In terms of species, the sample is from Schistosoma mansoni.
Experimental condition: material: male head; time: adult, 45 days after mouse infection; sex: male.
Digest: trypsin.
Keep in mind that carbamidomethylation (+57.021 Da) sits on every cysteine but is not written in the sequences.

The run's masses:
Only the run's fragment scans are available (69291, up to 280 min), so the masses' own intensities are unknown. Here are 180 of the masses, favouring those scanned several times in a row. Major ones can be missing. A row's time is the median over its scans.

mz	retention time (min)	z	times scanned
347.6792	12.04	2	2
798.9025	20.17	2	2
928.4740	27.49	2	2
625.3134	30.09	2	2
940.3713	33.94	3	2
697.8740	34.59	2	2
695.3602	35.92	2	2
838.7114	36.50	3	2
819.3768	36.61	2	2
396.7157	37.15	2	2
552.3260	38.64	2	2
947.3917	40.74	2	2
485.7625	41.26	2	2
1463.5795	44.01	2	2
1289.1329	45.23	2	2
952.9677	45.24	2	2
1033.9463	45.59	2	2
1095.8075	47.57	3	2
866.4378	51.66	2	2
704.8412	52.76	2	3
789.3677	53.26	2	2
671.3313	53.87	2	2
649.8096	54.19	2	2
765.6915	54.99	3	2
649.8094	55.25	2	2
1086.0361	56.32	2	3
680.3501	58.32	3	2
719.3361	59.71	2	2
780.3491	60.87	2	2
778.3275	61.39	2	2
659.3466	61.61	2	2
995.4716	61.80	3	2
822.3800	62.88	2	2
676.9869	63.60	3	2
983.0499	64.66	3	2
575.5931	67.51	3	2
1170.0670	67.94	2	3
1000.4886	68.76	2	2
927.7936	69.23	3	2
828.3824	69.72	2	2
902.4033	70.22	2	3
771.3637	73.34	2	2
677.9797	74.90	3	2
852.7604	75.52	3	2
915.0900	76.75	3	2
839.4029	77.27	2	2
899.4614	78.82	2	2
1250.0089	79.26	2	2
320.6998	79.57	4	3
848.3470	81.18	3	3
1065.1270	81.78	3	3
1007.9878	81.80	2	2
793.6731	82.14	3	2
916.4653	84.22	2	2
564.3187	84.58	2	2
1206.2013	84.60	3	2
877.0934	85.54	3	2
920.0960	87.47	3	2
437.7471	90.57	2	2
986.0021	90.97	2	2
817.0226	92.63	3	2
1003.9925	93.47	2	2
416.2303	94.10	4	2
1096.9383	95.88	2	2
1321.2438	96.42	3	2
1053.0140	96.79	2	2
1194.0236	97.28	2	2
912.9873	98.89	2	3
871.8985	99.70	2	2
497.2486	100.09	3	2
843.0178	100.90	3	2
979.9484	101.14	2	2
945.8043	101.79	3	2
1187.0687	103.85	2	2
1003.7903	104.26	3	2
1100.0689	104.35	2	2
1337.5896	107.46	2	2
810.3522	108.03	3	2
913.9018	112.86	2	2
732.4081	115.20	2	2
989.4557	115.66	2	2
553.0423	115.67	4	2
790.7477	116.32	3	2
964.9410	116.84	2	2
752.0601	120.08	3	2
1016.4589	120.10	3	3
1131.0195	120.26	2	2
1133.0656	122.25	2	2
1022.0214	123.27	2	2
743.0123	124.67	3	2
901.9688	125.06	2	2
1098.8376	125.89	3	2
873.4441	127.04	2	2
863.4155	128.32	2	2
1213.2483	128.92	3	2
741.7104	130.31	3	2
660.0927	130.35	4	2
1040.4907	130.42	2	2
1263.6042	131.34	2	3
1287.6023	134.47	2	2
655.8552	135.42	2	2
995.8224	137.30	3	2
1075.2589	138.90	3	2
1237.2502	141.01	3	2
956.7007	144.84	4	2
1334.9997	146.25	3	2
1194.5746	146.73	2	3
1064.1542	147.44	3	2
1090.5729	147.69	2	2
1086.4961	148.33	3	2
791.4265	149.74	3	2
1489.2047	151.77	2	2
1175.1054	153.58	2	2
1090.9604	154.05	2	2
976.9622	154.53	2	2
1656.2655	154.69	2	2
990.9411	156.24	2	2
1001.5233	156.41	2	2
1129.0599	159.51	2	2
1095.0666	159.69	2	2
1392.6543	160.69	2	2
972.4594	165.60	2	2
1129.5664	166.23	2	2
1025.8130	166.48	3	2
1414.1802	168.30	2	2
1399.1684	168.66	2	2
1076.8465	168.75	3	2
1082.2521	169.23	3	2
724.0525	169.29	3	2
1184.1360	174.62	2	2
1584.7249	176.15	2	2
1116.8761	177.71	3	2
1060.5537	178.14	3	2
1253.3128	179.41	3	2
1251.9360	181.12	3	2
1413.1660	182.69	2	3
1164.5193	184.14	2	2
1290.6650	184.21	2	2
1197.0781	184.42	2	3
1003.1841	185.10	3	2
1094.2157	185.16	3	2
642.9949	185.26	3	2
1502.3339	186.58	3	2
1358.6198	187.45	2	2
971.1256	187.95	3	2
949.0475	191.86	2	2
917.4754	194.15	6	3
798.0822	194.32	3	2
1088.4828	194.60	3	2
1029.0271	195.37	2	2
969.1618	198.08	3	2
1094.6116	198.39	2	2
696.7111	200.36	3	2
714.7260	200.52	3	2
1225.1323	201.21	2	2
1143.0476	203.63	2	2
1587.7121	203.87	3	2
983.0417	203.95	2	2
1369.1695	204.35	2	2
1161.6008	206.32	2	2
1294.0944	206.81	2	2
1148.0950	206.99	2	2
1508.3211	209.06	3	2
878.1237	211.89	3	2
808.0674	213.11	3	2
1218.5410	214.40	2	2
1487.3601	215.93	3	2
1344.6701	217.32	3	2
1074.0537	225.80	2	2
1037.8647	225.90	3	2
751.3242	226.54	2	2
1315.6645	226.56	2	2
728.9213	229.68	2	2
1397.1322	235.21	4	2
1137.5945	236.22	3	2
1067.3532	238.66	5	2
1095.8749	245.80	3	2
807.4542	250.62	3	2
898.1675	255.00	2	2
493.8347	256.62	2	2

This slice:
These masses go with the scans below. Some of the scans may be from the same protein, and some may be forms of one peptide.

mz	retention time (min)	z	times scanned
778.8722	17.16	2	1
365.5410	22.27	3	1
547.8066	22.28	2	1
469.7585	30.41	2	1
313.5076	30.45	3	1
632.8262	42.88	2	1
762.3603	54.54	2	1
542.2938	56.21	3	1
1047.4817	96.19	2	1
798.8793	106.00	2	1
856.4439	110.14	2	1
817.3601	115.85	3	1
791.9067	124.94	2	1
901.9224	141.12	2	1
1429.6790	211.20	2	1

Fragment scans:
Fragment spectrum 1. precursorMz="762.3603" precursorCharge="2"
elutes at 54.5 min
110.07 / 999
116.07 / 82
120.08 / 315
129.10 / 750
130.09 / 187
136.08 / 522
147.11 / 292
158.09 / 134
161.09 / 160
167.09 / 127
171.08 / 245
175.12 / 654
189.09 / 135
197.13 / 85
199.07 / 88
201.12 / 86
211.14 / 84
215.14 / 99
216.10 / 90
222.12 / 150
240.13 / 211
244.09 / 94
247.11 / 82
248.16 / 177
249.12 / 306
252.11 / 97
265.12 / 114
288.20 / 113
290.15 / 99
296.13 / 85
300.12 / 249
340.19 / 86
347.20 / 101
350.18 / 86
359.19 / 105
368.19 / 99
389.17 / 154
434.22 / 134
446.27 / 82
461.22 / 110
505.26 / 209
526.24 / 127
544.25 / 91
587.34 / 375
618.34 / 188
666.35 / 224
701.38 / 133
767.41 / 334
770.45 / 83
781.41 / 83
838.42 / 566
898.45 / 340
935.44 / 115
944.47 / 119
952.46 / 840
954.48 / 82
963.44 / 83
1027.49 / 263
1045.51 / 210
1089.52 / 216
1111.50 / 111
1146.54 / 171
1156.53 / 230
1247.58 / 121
Annotation:
  175.12 y1 +R
  347.20 y3 +AT
  446.27 y4 +V
  666.35 y6 +GY
  767.41 y7 +T
  898.45 y8 +M
  1027.49 y9 +E
  1156.53 y10 +E
  240.13 b2 +[Gln->pyro-Glu]-QK
  368.19 b3 +Q
  158.09 y1-NH3
  222.12 b2-H2O
  350.18 b3-H2O
  136.08 Y immonium
Putative IDs: {"[Gln->pyro-Glu]-QKQEEMTGYVATR": "99%"}

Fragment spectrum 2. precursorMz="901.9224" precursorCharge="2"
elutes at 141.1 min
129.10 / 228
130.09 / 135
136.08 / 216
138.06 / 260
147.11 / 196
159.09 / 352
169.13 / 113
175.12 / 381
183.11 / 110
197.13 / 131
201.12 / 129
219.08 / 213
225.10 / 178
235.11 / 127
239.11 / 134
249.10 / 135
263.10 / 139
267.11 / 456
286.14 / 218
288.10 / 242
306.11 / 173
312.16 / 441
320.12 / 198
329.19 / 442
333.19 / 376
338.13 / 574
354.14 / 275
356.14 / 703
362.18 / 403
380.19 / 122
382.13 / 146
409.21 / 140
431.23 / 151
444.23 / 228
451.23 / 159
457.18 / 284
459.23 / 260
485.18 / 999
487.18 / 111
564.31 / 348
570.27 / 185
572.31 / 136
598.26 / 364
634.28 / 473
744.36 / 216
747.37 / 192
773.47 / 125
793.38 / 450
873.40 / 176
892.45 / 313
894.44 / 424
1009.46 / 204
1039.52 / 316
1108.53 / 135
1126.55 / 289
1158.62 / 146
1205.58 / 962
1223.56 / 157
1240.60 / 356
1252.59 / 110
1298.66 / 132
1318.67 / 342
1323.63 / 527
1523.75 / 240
Annotation:
  147.11 y1 +K
  333.19 y2 +W
  634.28 y5 +GDE
  747.37 y6 +L
  894.44 y7 +F
  1009.46 y8 +D
  1108.53 y9 +V
  1205.58 y10 +P
  1318.67 y11 +L
  219.08 b2 +MS
  356.14 b3 +H
  485.18 b4 +E
  598.26 b5 +L
  129.10 y1-H2O
  130.09 y1-NH3
  444.23 y3-H2O
  338.13 b3-H2O
  457.18 a4
  570.27 a5
  169.13 int. PV-CO
  197.13 int. PV
  225.10 int. SH
  235.11 int. DF-CO
  239.11 int. HE-CO
  249.10 int. HE-H2O
  263.10 int. DF
  267.11 int. HE
  312.16 int. PVD
  354.14 int. SHE
  362.18 int. HEL-H2O
  380.19 int. HEL
  459.23 int. PVDF
  572.31 int. PVDFL
  159.09 W immonium
Putative IDs: {"MSHELPVDFLGDEWK": "99%"}
Likely co-fragmented peptide: IDGLSCGVNDAIFIPGR/2 at m/z 902.46, with y1 175.12, b3 286.14, y3 329.19, y7 773.47, y11 1158.62

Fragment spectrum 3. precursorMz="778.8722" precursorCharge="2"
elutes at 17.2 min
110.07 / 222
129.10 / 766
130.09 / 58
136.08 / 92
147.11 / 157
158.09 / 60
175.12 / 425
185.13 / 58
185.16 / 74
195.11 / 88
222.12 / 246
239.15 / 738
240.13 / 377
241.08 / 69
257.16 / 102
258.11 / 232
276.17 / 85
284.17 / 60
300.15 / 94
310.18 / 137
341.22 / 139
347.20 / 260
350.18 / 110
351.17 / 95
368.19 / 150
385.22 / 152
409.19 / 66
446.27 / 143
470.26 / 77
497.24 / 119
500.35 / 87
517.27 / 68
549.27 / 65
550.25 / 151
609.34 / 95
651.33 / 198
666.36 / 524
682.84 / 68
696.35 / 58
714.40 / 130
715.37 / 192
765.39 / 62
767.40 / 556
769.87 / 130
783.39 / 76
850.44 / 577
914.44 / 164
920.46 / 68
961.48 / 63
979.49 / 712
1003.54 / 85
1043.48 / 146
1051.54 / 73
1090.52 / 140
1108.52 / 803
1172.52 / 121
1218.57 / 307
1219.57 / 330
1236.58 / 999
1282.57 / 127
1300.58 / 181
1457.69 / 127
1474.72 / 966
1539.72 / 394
Relative to scan 1, this peptide measures about 33.02 Da heavier. Shared peaks include scan 1's y1, y3, y4, y6 and y7.
Annotation:
  175.12 y1 +R
  276.17 y2 +T
  347.20 y3 +A
  446.27 y4 +V
  609.34 y5 +Y
  666.36 y6 +G
  767.40 y7 +T
  914.44 y8 +M[Oxidation]
  1043.48 y9 +E
  1172.52 y10 +E
  1300.58 y11 +Q
  257.16 b2 +QK
  385.22 b3 +Q
  158.09 y1-NH3
  850.44 y8-CH4SO
  979.49 y9-CH4SO
  1108.52 y10-CH4SO
  1236.58 y11-CH4SO
  1282.57 y11-H2O
  239.15 b2-H2O
  240.13 b2-NH3
  368.19 b3-NH3
  497.24 b4-NH3
  769.87 parent-H2O 2+
  136.08 Y immonium
Putative IDs: {"QKQEEM[Oxidation]TGYVATR": "99%"}

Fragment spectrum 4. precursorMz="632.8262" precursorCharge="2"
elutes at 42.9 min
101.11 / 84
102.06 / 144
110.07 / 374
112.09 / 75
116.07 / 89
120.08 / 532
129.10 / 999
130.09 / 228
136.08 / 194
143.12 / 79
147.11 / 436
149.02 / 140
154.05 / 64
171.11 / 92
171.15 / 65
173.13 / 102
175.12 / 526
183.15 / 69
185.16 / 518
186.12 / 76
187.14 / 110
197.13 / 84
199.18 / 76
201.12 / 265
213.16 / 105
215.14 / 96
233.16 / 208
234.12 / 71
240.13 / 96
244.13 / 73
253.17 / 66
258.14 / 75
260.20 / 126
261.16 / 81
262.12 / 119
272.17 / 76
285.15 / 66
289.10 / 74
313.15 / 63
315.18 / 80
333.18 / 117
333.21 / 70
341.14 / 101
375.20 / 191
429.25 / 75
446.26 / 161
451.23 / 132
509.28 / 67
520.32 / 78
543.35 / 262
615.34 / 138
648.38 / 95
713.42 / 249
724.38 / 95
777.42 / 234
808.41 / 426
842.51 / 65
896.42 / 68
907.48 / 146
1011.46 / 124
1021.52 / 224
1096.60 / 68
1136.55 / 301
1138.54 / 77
Annotation:
  175.12 y1 +R
  520.32 y4 +FVV
  648.38 y5 +Q
  808.41 y6 +C
  907.48 y7 +V
  1021.52 y8 +N
  1136.55 y9 +D
  244.13 b2 +KD
  341.14 b3-NH3
  101.11 a1
  375.20 int. QFV
  112.09 R-NH3 immonium
  120.08 F immonium
Putative IDs: {"KDNVCQFVVR": "99%"}

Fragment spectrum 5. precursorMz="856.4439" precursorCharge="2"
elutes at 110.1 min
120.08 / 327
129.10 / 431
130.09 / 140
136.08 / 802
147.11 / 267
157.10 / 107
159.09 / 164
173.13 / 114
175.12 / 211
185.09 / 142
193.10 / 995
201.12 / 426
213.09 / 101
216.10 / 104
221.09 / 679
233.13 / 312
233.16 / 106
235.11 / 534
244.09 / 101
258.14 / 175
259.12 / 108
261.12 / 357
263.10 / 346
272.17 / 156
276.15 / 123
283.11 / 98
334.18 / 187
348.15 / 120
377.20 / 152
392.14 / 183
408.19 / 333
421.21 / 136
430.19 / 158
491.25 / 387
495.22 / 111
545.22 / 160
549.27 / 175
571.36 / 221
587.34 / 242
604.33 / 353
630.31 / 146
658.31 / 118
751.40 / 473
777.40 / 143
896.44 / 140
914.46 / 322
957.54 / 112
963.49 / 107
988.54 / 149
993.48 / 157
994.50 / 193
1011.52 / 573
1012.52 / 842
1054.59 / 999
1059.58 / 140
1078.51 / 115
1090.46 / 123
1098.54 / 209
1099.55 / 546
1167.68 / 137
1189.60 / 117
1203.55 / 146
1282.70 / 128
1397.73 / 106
Annotation:
  175.12 y1 +R
  272.17 y2 +P
  571.36 y5 +VSI
  957.54 y9
  1054.59 y10 +P
  1167.68 y11 +I
  1282.70 y12 +D
  1397.73 y13 +N[Deamidated]
  430.19 b4
  545.22 b5 +D
  658.31 b6 +I
  630.31 a6
Putative IDs: {"KGEN[Deamidated]DIPGLTDVSIPR": "99%"}

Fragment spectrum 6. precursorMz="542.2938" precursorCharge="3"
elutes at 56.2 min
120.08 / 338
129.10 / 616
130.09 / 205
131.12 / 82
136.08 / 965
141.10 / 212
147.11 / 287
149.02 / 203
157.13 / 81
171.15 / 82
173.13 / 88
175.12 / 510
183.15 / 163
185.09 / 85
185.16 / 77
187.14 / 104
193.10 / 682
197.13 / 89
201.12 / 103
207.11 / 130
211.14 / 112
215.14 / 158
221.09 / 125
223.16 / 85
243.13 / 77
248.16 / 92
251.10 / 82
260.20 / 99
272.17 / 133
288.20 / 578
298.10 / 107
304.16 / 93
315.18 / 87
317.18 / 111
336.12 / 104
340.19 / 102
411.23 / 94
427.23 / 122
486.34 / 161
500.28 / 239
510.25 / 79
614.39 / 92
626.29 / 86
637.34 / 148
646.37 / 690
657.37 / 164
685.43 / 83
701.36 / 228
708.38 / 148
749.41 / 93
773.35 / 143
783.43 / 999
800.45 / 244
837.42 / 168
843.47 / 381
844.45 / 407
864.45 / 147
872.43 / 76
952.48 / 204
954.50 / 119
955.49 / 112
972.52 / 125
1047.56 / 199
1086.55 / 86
Annotation:
  147.11 y1 +K
  248.16 y2 +T
  411.23 y3 +Y
  972.52 b8
  129.10 y1-H2O
  130.09 y1-NH3
  954.50 b8-H2O
  955.49 b8-NH3
  120.08 F immonium
  136.08 Y immonium
Putative IDs: {"KLSRPFENIEYTK": "90%"}

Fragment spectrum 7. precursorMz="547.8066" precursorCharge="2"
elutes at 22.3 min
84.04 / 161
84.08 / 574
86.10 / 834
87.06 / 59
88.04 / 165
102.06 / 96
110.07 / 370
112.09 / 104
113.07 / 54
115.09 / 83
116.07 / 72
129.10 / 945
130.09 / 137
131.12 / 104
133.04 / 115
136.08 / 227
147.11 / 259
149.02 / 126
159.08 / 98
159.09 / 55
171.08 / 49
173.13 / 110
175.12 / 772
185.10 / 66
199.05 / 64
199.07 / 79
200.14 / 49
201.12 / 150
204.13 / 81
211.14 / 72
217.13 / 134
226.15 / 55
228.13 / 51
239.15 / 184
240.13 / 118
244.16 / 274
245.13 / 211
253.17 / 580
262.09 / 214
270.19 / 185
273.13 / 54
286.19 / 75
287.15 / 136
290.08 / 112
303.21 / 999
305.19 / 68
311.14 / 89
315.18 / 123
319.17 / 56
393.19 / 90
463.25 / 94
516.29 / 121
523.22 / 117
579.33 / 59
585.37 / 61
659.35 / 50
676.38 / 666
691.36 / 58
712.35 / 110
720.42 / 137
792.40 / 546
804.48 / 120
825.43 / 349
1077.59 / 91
Annotation:
  175.12 y1 +R
  303.21 y2 +K
  825.43 y6
  270.19 b2 +LR
  792.40 b6
  286.19 y2-NH3
  253.17 b2-NH3
  523.22 int. PFYD
  84.08 K-NH3 immonium
  86.10 L/I immonium
  88.04 D immonium
  112.09 R-NH3 immonium
  136.08 Y immonium
Putative IDs: {"LRPFYDKR": "90%"}
Likely co-fragmented peptide: CEKPFLGSR/2 at m/z 547.28, with b2 290.08, y3 319.17, y5 579.33, y6 676.38, y7 804.48

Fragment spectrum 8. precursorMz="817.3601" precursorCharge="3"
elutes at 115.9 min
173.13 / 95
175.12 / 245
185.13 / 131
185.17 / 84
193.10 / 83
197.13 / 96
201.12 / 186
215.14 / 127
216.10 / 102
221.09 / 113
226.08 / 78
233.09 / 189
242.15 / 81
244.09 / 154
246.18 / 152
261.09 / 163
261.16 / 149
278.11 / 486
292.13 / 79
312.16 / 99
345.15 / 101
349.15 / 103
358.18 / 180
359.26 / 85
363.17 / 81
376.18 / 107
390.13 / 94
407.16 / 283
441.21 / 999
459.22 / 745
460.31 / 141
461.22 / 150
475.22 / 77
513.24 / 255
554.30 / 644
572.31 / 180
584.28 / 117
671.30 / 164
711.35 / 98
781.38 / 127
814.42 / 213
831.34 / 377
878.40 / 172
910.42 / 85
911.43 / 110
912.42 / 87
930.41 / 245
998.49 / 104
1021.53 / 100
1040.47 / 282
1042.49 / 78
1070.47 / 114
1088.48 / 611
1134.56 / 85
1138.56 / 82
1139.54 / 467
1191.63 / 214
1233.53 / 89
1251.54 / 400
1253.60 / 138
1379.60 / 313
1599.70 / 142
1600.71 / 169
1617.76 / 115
Annotation:
  261.16 y2 +NK
  376.18 y3 +D
  513.24 y4 +H
  584.28 y5 +A
  671.30 y6 +S
  831.34 y7 +C
  930.41 y8 +V
  1088.48 y10 +GT
  1251.54 y11 +Y
  1379.60 y13 +GA
  1599.70 y15 +GY
  278.11 b2 +YN
  407.16 b3 +E
  358.18 y3-H2O
  1070.47 y10-H2O
  1233.53 y11-H2O
  261.09 b2-NH3
  390.13 b3-NH3
  292.13 int. YGA
  349.15 int. GYGA
  1600.71 y15 isotope
Putative IDs: {"YNELSMIGYGAYGTVCSAHDNK": "99%"}

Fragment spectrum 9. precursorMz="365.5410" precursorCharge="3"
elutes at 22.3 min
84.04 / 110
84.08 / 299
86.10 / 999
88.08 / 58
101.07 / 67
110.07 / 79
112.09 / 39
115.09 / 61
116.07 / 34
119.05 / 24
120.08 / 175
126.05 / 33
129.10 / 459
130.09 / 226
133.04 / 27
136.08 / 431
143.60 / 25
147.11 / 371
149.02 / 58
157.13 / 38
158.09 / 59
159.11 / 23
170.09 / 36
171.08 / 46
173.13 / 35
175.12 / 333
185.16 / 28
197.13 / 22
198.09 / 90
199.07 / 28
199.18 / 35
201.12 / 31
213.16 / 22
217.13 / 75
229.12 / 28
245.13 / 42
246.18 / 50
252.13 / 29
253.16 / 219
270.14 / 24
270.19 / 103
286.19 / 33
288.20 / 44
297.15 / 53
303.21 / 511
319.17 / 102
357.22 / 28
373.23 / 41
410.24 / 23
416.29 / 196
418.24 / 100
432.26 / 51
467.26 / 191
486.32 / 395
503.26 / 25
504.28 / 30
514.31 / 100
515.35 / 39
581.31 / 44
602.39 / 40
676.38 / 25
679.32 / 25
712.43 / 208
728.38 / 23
Same neutral mass as scan 7, at another charge and at about the same time. Recurring here: scan 7's b2, y1 and y2.
Annotation:
  175.12 y1 +R
  303.21 y2 +K
  418.24 y3 +D
  581.31 y4 +Y
  728.38 y5 +F
  270.19 b2 +LR
  514.31 b4 +PF
  158.09 y1-NH3
  286.19 y2-NH3
  143.60 y2-NH3 2+
  253.16 b2-NH3
  486.32 a4
  217.13 int. PF-CO
  245.13 int. PF
  84.08 K-NH3 immonium
  86.10 L/I immonium
  112.09 R-NH3 immonium
  120.08 F immonium
  136.08 Y immonium
Putative IDs: {"LRPFYDKR": "99%"}

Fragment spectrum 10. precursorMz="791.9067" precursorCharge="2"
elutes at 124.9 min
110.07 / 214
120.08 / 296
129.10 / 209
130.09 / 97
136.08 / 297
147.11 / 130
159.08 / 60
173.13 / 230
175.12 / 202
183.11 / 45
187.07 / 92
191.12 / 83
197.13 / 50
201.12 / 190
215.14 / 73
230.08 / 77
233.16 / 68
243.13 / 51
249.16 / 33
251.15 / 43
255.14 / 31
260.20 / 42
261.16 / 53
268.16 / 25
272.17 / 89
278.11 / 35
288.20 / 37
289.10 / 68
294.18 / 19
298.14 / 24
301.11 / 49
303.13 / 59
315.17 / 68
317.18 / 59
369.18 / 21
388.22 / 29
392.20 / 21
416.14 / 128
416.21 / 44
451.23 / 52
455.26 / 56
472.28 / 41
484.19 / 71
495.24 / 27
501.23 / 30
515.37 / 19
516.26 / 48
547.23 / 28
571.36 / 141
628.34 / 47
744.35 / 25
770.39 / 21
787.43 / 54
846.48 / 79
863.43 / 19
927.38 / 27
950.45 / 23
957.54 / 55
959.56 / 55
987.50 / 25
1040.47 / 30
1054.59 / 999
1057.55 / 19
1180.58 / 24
Relative to scan 5, this peptide measures about 129.07 Da lighter. Recurring here: that scan's y1, y2, y5, y9 and y10. Shifted by that mass: that scan's b4 to 301.11 (b3 here), b5 to 416.14 (b4 here).
Annotation:
  175.12 y1 +R
  272.17 y2 +P
  472.28 y4 +SI
  571.36 y5 +V
  787.43 y7 +TD
  957.54 y9 +GL
  1054.59 y10 +P
  187.07 b2 +GE
  301.11 b3 +N
  416.14 b4 +D
  455.26 y4-NH3
  159.08 a2
  268.16 int. IPG
Putative IDs: {"GENDIPGLTDVSIPR": "99%"}

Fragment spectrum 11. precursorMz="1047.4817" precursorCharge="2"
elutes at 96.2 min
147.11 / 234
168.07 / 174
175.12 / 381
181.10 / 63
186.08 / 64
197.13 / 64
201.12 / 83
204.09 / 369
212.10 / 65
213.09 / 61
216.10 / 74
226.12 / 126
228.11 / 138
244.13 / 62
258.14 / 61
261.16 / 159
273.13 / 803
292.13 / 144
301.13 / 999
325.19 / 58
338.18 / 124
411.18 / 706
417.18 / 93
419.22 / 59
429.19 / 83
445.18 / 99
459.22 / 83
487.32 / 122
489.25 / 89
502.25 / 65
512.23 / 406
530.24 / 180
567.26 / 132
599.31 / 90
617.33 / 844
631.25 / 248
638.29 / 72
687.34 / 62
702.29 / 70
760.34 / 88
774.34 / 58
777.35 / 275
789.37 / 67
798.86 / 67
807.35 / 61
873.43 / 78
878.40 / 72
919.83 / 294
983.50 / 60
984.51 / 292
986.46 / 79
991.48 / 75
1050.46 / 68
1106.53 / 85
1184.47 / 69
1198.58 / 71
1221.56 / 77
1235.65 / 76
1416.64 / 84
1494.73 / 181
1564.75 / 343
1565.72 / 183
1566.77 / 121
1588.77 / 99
Annotation:
  147.11 y1 +K
  261.16 y2 +N
  419.22 y4 +GT
  617.33 y6 +PT
  777.35 y7 +C
  878.40 y8 +T
  991.48 y9 +L
  1106.53 y10 +D
  1221.56 y11 +D
  1564.75 y14 +PFV
  301.13 b2 +HY
  429.19 b3 +Q
  530.24 b4 +T
  873.43 b7 +PFV
  244.13 y2-NH3
  502.25 y5-H2O
  599.31 y6-H2O
  760.34 y7-NH3
  411.18 b3-H2O
  512.23 b4-H2O
  1198.58 b10-H2O
  273.13 a2
  216.10 int. TN
  292.13 int. YQ
  459.22 int. PFVD
Putative IDs: {"HYQTPFVDDLTCPTGTNK": "99%"}

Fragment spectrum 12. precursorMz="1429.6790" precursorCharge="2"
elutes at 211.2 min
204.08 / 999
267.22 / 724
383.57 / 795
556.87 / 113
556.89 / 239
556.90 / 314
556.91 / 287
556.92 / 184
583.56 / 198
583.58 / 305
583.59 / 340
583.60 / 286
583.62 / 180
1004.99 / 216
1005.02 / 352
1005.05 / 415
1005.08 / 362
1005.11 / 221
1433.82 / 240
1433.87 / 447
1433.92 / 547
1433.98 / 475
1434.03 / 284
Annotation: none
Putative IDs: unknown

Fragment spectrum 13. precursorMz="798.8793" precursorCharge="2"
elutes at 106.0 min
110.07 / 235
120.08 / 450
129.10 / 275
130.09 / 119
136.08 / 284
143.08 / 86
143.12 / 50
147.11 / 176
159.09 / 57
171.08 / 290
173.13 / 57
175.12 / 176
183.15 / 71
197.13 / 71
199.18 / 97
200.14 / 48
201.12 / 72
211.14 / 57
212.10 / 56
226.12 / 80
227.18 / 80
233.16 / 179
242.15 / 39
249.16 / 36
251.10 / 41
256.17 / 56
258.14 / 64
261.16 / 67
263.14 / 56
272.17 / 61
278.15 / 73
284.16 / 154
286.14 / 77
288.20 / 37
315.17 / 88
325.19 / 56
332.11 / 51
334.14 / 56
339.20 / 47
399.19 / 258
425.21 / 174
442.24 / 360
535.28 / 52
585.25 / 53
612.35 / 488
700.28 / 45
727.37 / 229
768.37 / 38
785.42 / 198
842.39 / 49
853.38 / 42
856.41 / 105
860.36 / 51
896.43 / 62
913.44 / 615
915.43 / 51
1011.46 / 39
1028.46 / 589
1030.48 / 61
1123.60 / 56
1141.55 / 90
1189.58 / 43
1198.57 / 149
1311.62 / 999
Annotation:
  175.12 y1 +R
  272.17 y2 +P
  442.24 y4 +P[Oxidation]G
  612.35 y6 +GL
  727.37 y7 +D
  856.41 y8 +E
  913.44 y9 +G
  1028.46 y10 +D
  1141.55 y11 +L
  1198.57 y12 +G
  1311.62 y13 +P[Oxidation]
  286.14 b3 +DGL
  399.19 b4 +P[Oxidation]
  425.21 y4-NH3
  258.14 a3
  143.08 int. P[Oxidation]G-CO
  171.08 int. P[Oxidation]G
  284.16 int. GLP[Oxidation]
  585.25 int. P[Oxidation]GLDGE
Putative IDs: {"DGLP[Oxidation]GLDGEDGLP[Oxidation]GPR": "75%"}

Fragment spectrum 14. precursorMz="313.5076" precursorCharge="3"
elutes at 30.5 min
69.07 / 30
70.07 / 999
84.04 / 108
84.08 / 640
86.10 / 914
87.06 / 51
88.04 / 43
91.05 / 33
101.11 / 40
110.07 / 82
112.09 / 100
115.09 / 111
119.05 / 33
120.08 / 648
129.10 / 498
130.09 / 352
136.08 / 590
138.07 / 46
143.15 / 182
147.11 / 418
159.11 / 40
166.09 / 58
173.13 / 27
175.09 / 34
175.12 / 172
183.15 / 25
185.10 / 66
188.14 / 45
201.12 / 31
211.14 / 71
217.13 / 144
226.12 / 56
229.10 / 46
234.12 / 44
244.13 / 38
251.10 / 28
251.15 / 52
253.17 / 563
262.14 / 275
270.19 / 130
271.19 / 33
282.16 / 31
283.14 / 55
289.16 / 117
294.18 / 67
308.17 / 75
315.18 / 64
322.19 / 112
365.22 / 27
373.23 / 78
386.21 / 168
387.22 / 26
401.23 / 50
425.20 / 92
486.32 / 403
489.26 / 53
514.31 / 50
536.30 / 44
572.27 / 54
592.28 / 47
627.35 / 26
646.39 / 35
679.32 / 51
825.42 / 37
Relative to scan 9, the neutral mass is about 156.10 Da lighter. Shared peaks include scan 9's b2 and b4. Moved by the same mass: that scan's y2 to 147.11 (y1 here), y3 to 262.14 (y2 here), y4 to 425.20 (y3 here), y5 to 572.27 (y4 here).
Annotation:
  147.11 y1 +K
  262.14 y2 +D
  425.20 y3 +Y
  572.27 y4 +F
  825.42 y6 +RP
  270.19 b2 +LR
  514.31 b4 +PF
  129.10 y1-H2O
  130.09 y1-NH3
  244.13 y2-H2O
  253.17 b2-NH3
  175.12 b3-H2O 2+
  486.32 a4
  401.23 int. RPF
  70.07 P immonium
  84.08 K-NH3 immonium
  86.10 L/I immonium
  88.04 D immonium
  101.11 K immonium
  112.09 R-NH3 immonium
  120.08 F immonium
  136.08 Y immonium
Putative IDs: {"LRPFYDK": "99%"}

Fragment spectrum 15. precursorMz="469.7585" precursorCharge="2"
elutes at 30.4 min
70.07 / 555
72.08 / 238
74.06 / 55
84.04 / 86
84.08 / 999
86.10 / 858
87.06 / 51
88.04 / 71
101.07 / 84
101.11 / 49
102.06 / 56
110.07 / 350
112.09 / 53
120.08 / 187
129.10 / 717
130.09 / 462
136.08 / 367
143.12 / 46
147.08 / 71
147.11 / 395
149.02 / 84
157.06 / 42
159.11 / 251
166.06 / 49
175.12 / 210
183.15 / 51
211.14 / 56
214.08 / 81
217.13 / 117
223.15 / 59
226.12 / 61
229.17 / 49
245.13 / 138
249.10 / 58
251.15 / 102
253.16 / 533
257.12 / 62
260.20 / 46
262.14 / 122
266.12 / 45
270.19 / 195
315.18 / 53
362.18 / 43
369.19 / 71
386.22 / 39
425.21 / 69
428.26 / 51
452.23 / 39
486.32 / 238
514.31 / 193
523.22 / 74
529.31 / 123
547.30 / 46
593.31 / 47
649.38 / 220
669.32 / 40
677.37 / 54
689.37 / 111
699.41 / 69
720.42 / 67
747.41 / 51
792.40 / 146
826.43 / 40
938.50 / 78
The same neutral mass as scan 14, at another charge and at about the same time. Recurring here: scan 14's b2, b4, y1, y2 and y3.
Annotation:
  147.11 y1 +K
  262.14 y2 +D
  425.21 y3 +Y
  669.32 y5 +PF
  270.19 b2 +LR
  514.31 b4 +PF
  677.37 b5 +Y
  792.40 b6 +D
  129.10 y1-H2O
  130.09 y1-NH3
  253.16 b2-NH3
  486.32 a4
  649.38 a5
  217.13 int. PF-CO
  245.13 int. PF
  523.22 int. PFYD
  70.07 P immonium
  84.08 K-NH3 immonium
  86.10 L/I immonium
  88.04 D immonium
  101.11 K immonium
  112.09 R-NH3 immonium
  120.08 F immonium
  136.08 Y immonium
Putative IDs: {"LRPFYDK": "98%"}

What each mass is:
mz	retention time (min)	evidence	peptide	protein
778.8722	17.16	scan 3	QKQEEM[Oxidation]TGYVATR	mitogen-activated protein kinase (A0A3Q0KM47)
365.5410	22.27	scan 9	LRPFYDKR	40S ribosomal protein S6 (G4LXT2)
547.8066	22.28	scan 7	LRPFYDKR	40S ribosomal protein S6 (G4LXT2)
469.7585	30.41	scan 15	LRPFYDK	40S ribosomal protein S6 (G4LXT2)
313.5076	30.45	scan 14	LRPFYDK	40S ribosomal protein S6 (G4LXT2)
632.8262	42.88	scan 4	KDNVCQFVVR	40S ribosomal protein S6 (G4LXT2)
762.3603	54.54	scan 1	[Gln->pyro-Glu]-QKQEEMTGYVATR	mitogen-activated protein kinase (A0A3Q0KM47)
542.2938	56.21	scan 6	KLSRPFENIEYTK	mitogen-activated protein kinase (A0A3Q0KM47)
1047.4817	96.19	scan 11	HYQTPFVDDLTCPTGTNK	Collagen IV NC1 domain-containing protein (A0A5K4EZW0)
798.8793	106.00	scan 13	DGLP[Oxidation]GLDGEDGLP[Oxidation]GPR (uncertain)	Collagen IV NC1 domain-containing protein (A0A5K4EZW0), if the peptide is right
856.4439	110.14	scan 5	KGEN[Deamidated]DIPGLTDVSIPR	40S ribosomal protein S6 (G4LXT2)
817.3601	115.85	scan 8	YNELSMIGYGAYGTVCSAHDNK	mitogen-activated protein kinase (A0A3Q0KM47)
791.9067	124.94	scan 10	GENDIPGLTDVSIPR	40S ribosomal protein S6 (G4LXT2)
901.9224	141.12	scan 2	MSHELPVDFLGDEWK	40S ribosomal protein S6 (G4LXT2)
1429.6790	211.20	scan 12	not assigned	-

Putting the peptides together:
- Scans 1, 3, 6 and 8: 3 peptides of mitogen-activated protein kinase (A0A3Q0KM47). These scans cover residues 27-48, 57-69 and 177-189 of its 370 residues.
- Scans 2, 4, 5, 7, 9, 10, 14 and 15: 6 peptides of 40S ribosomal protein S6 (G4LXT2). These scans cover residues 24-46, 116-131 and 150-159 of its 248 residues.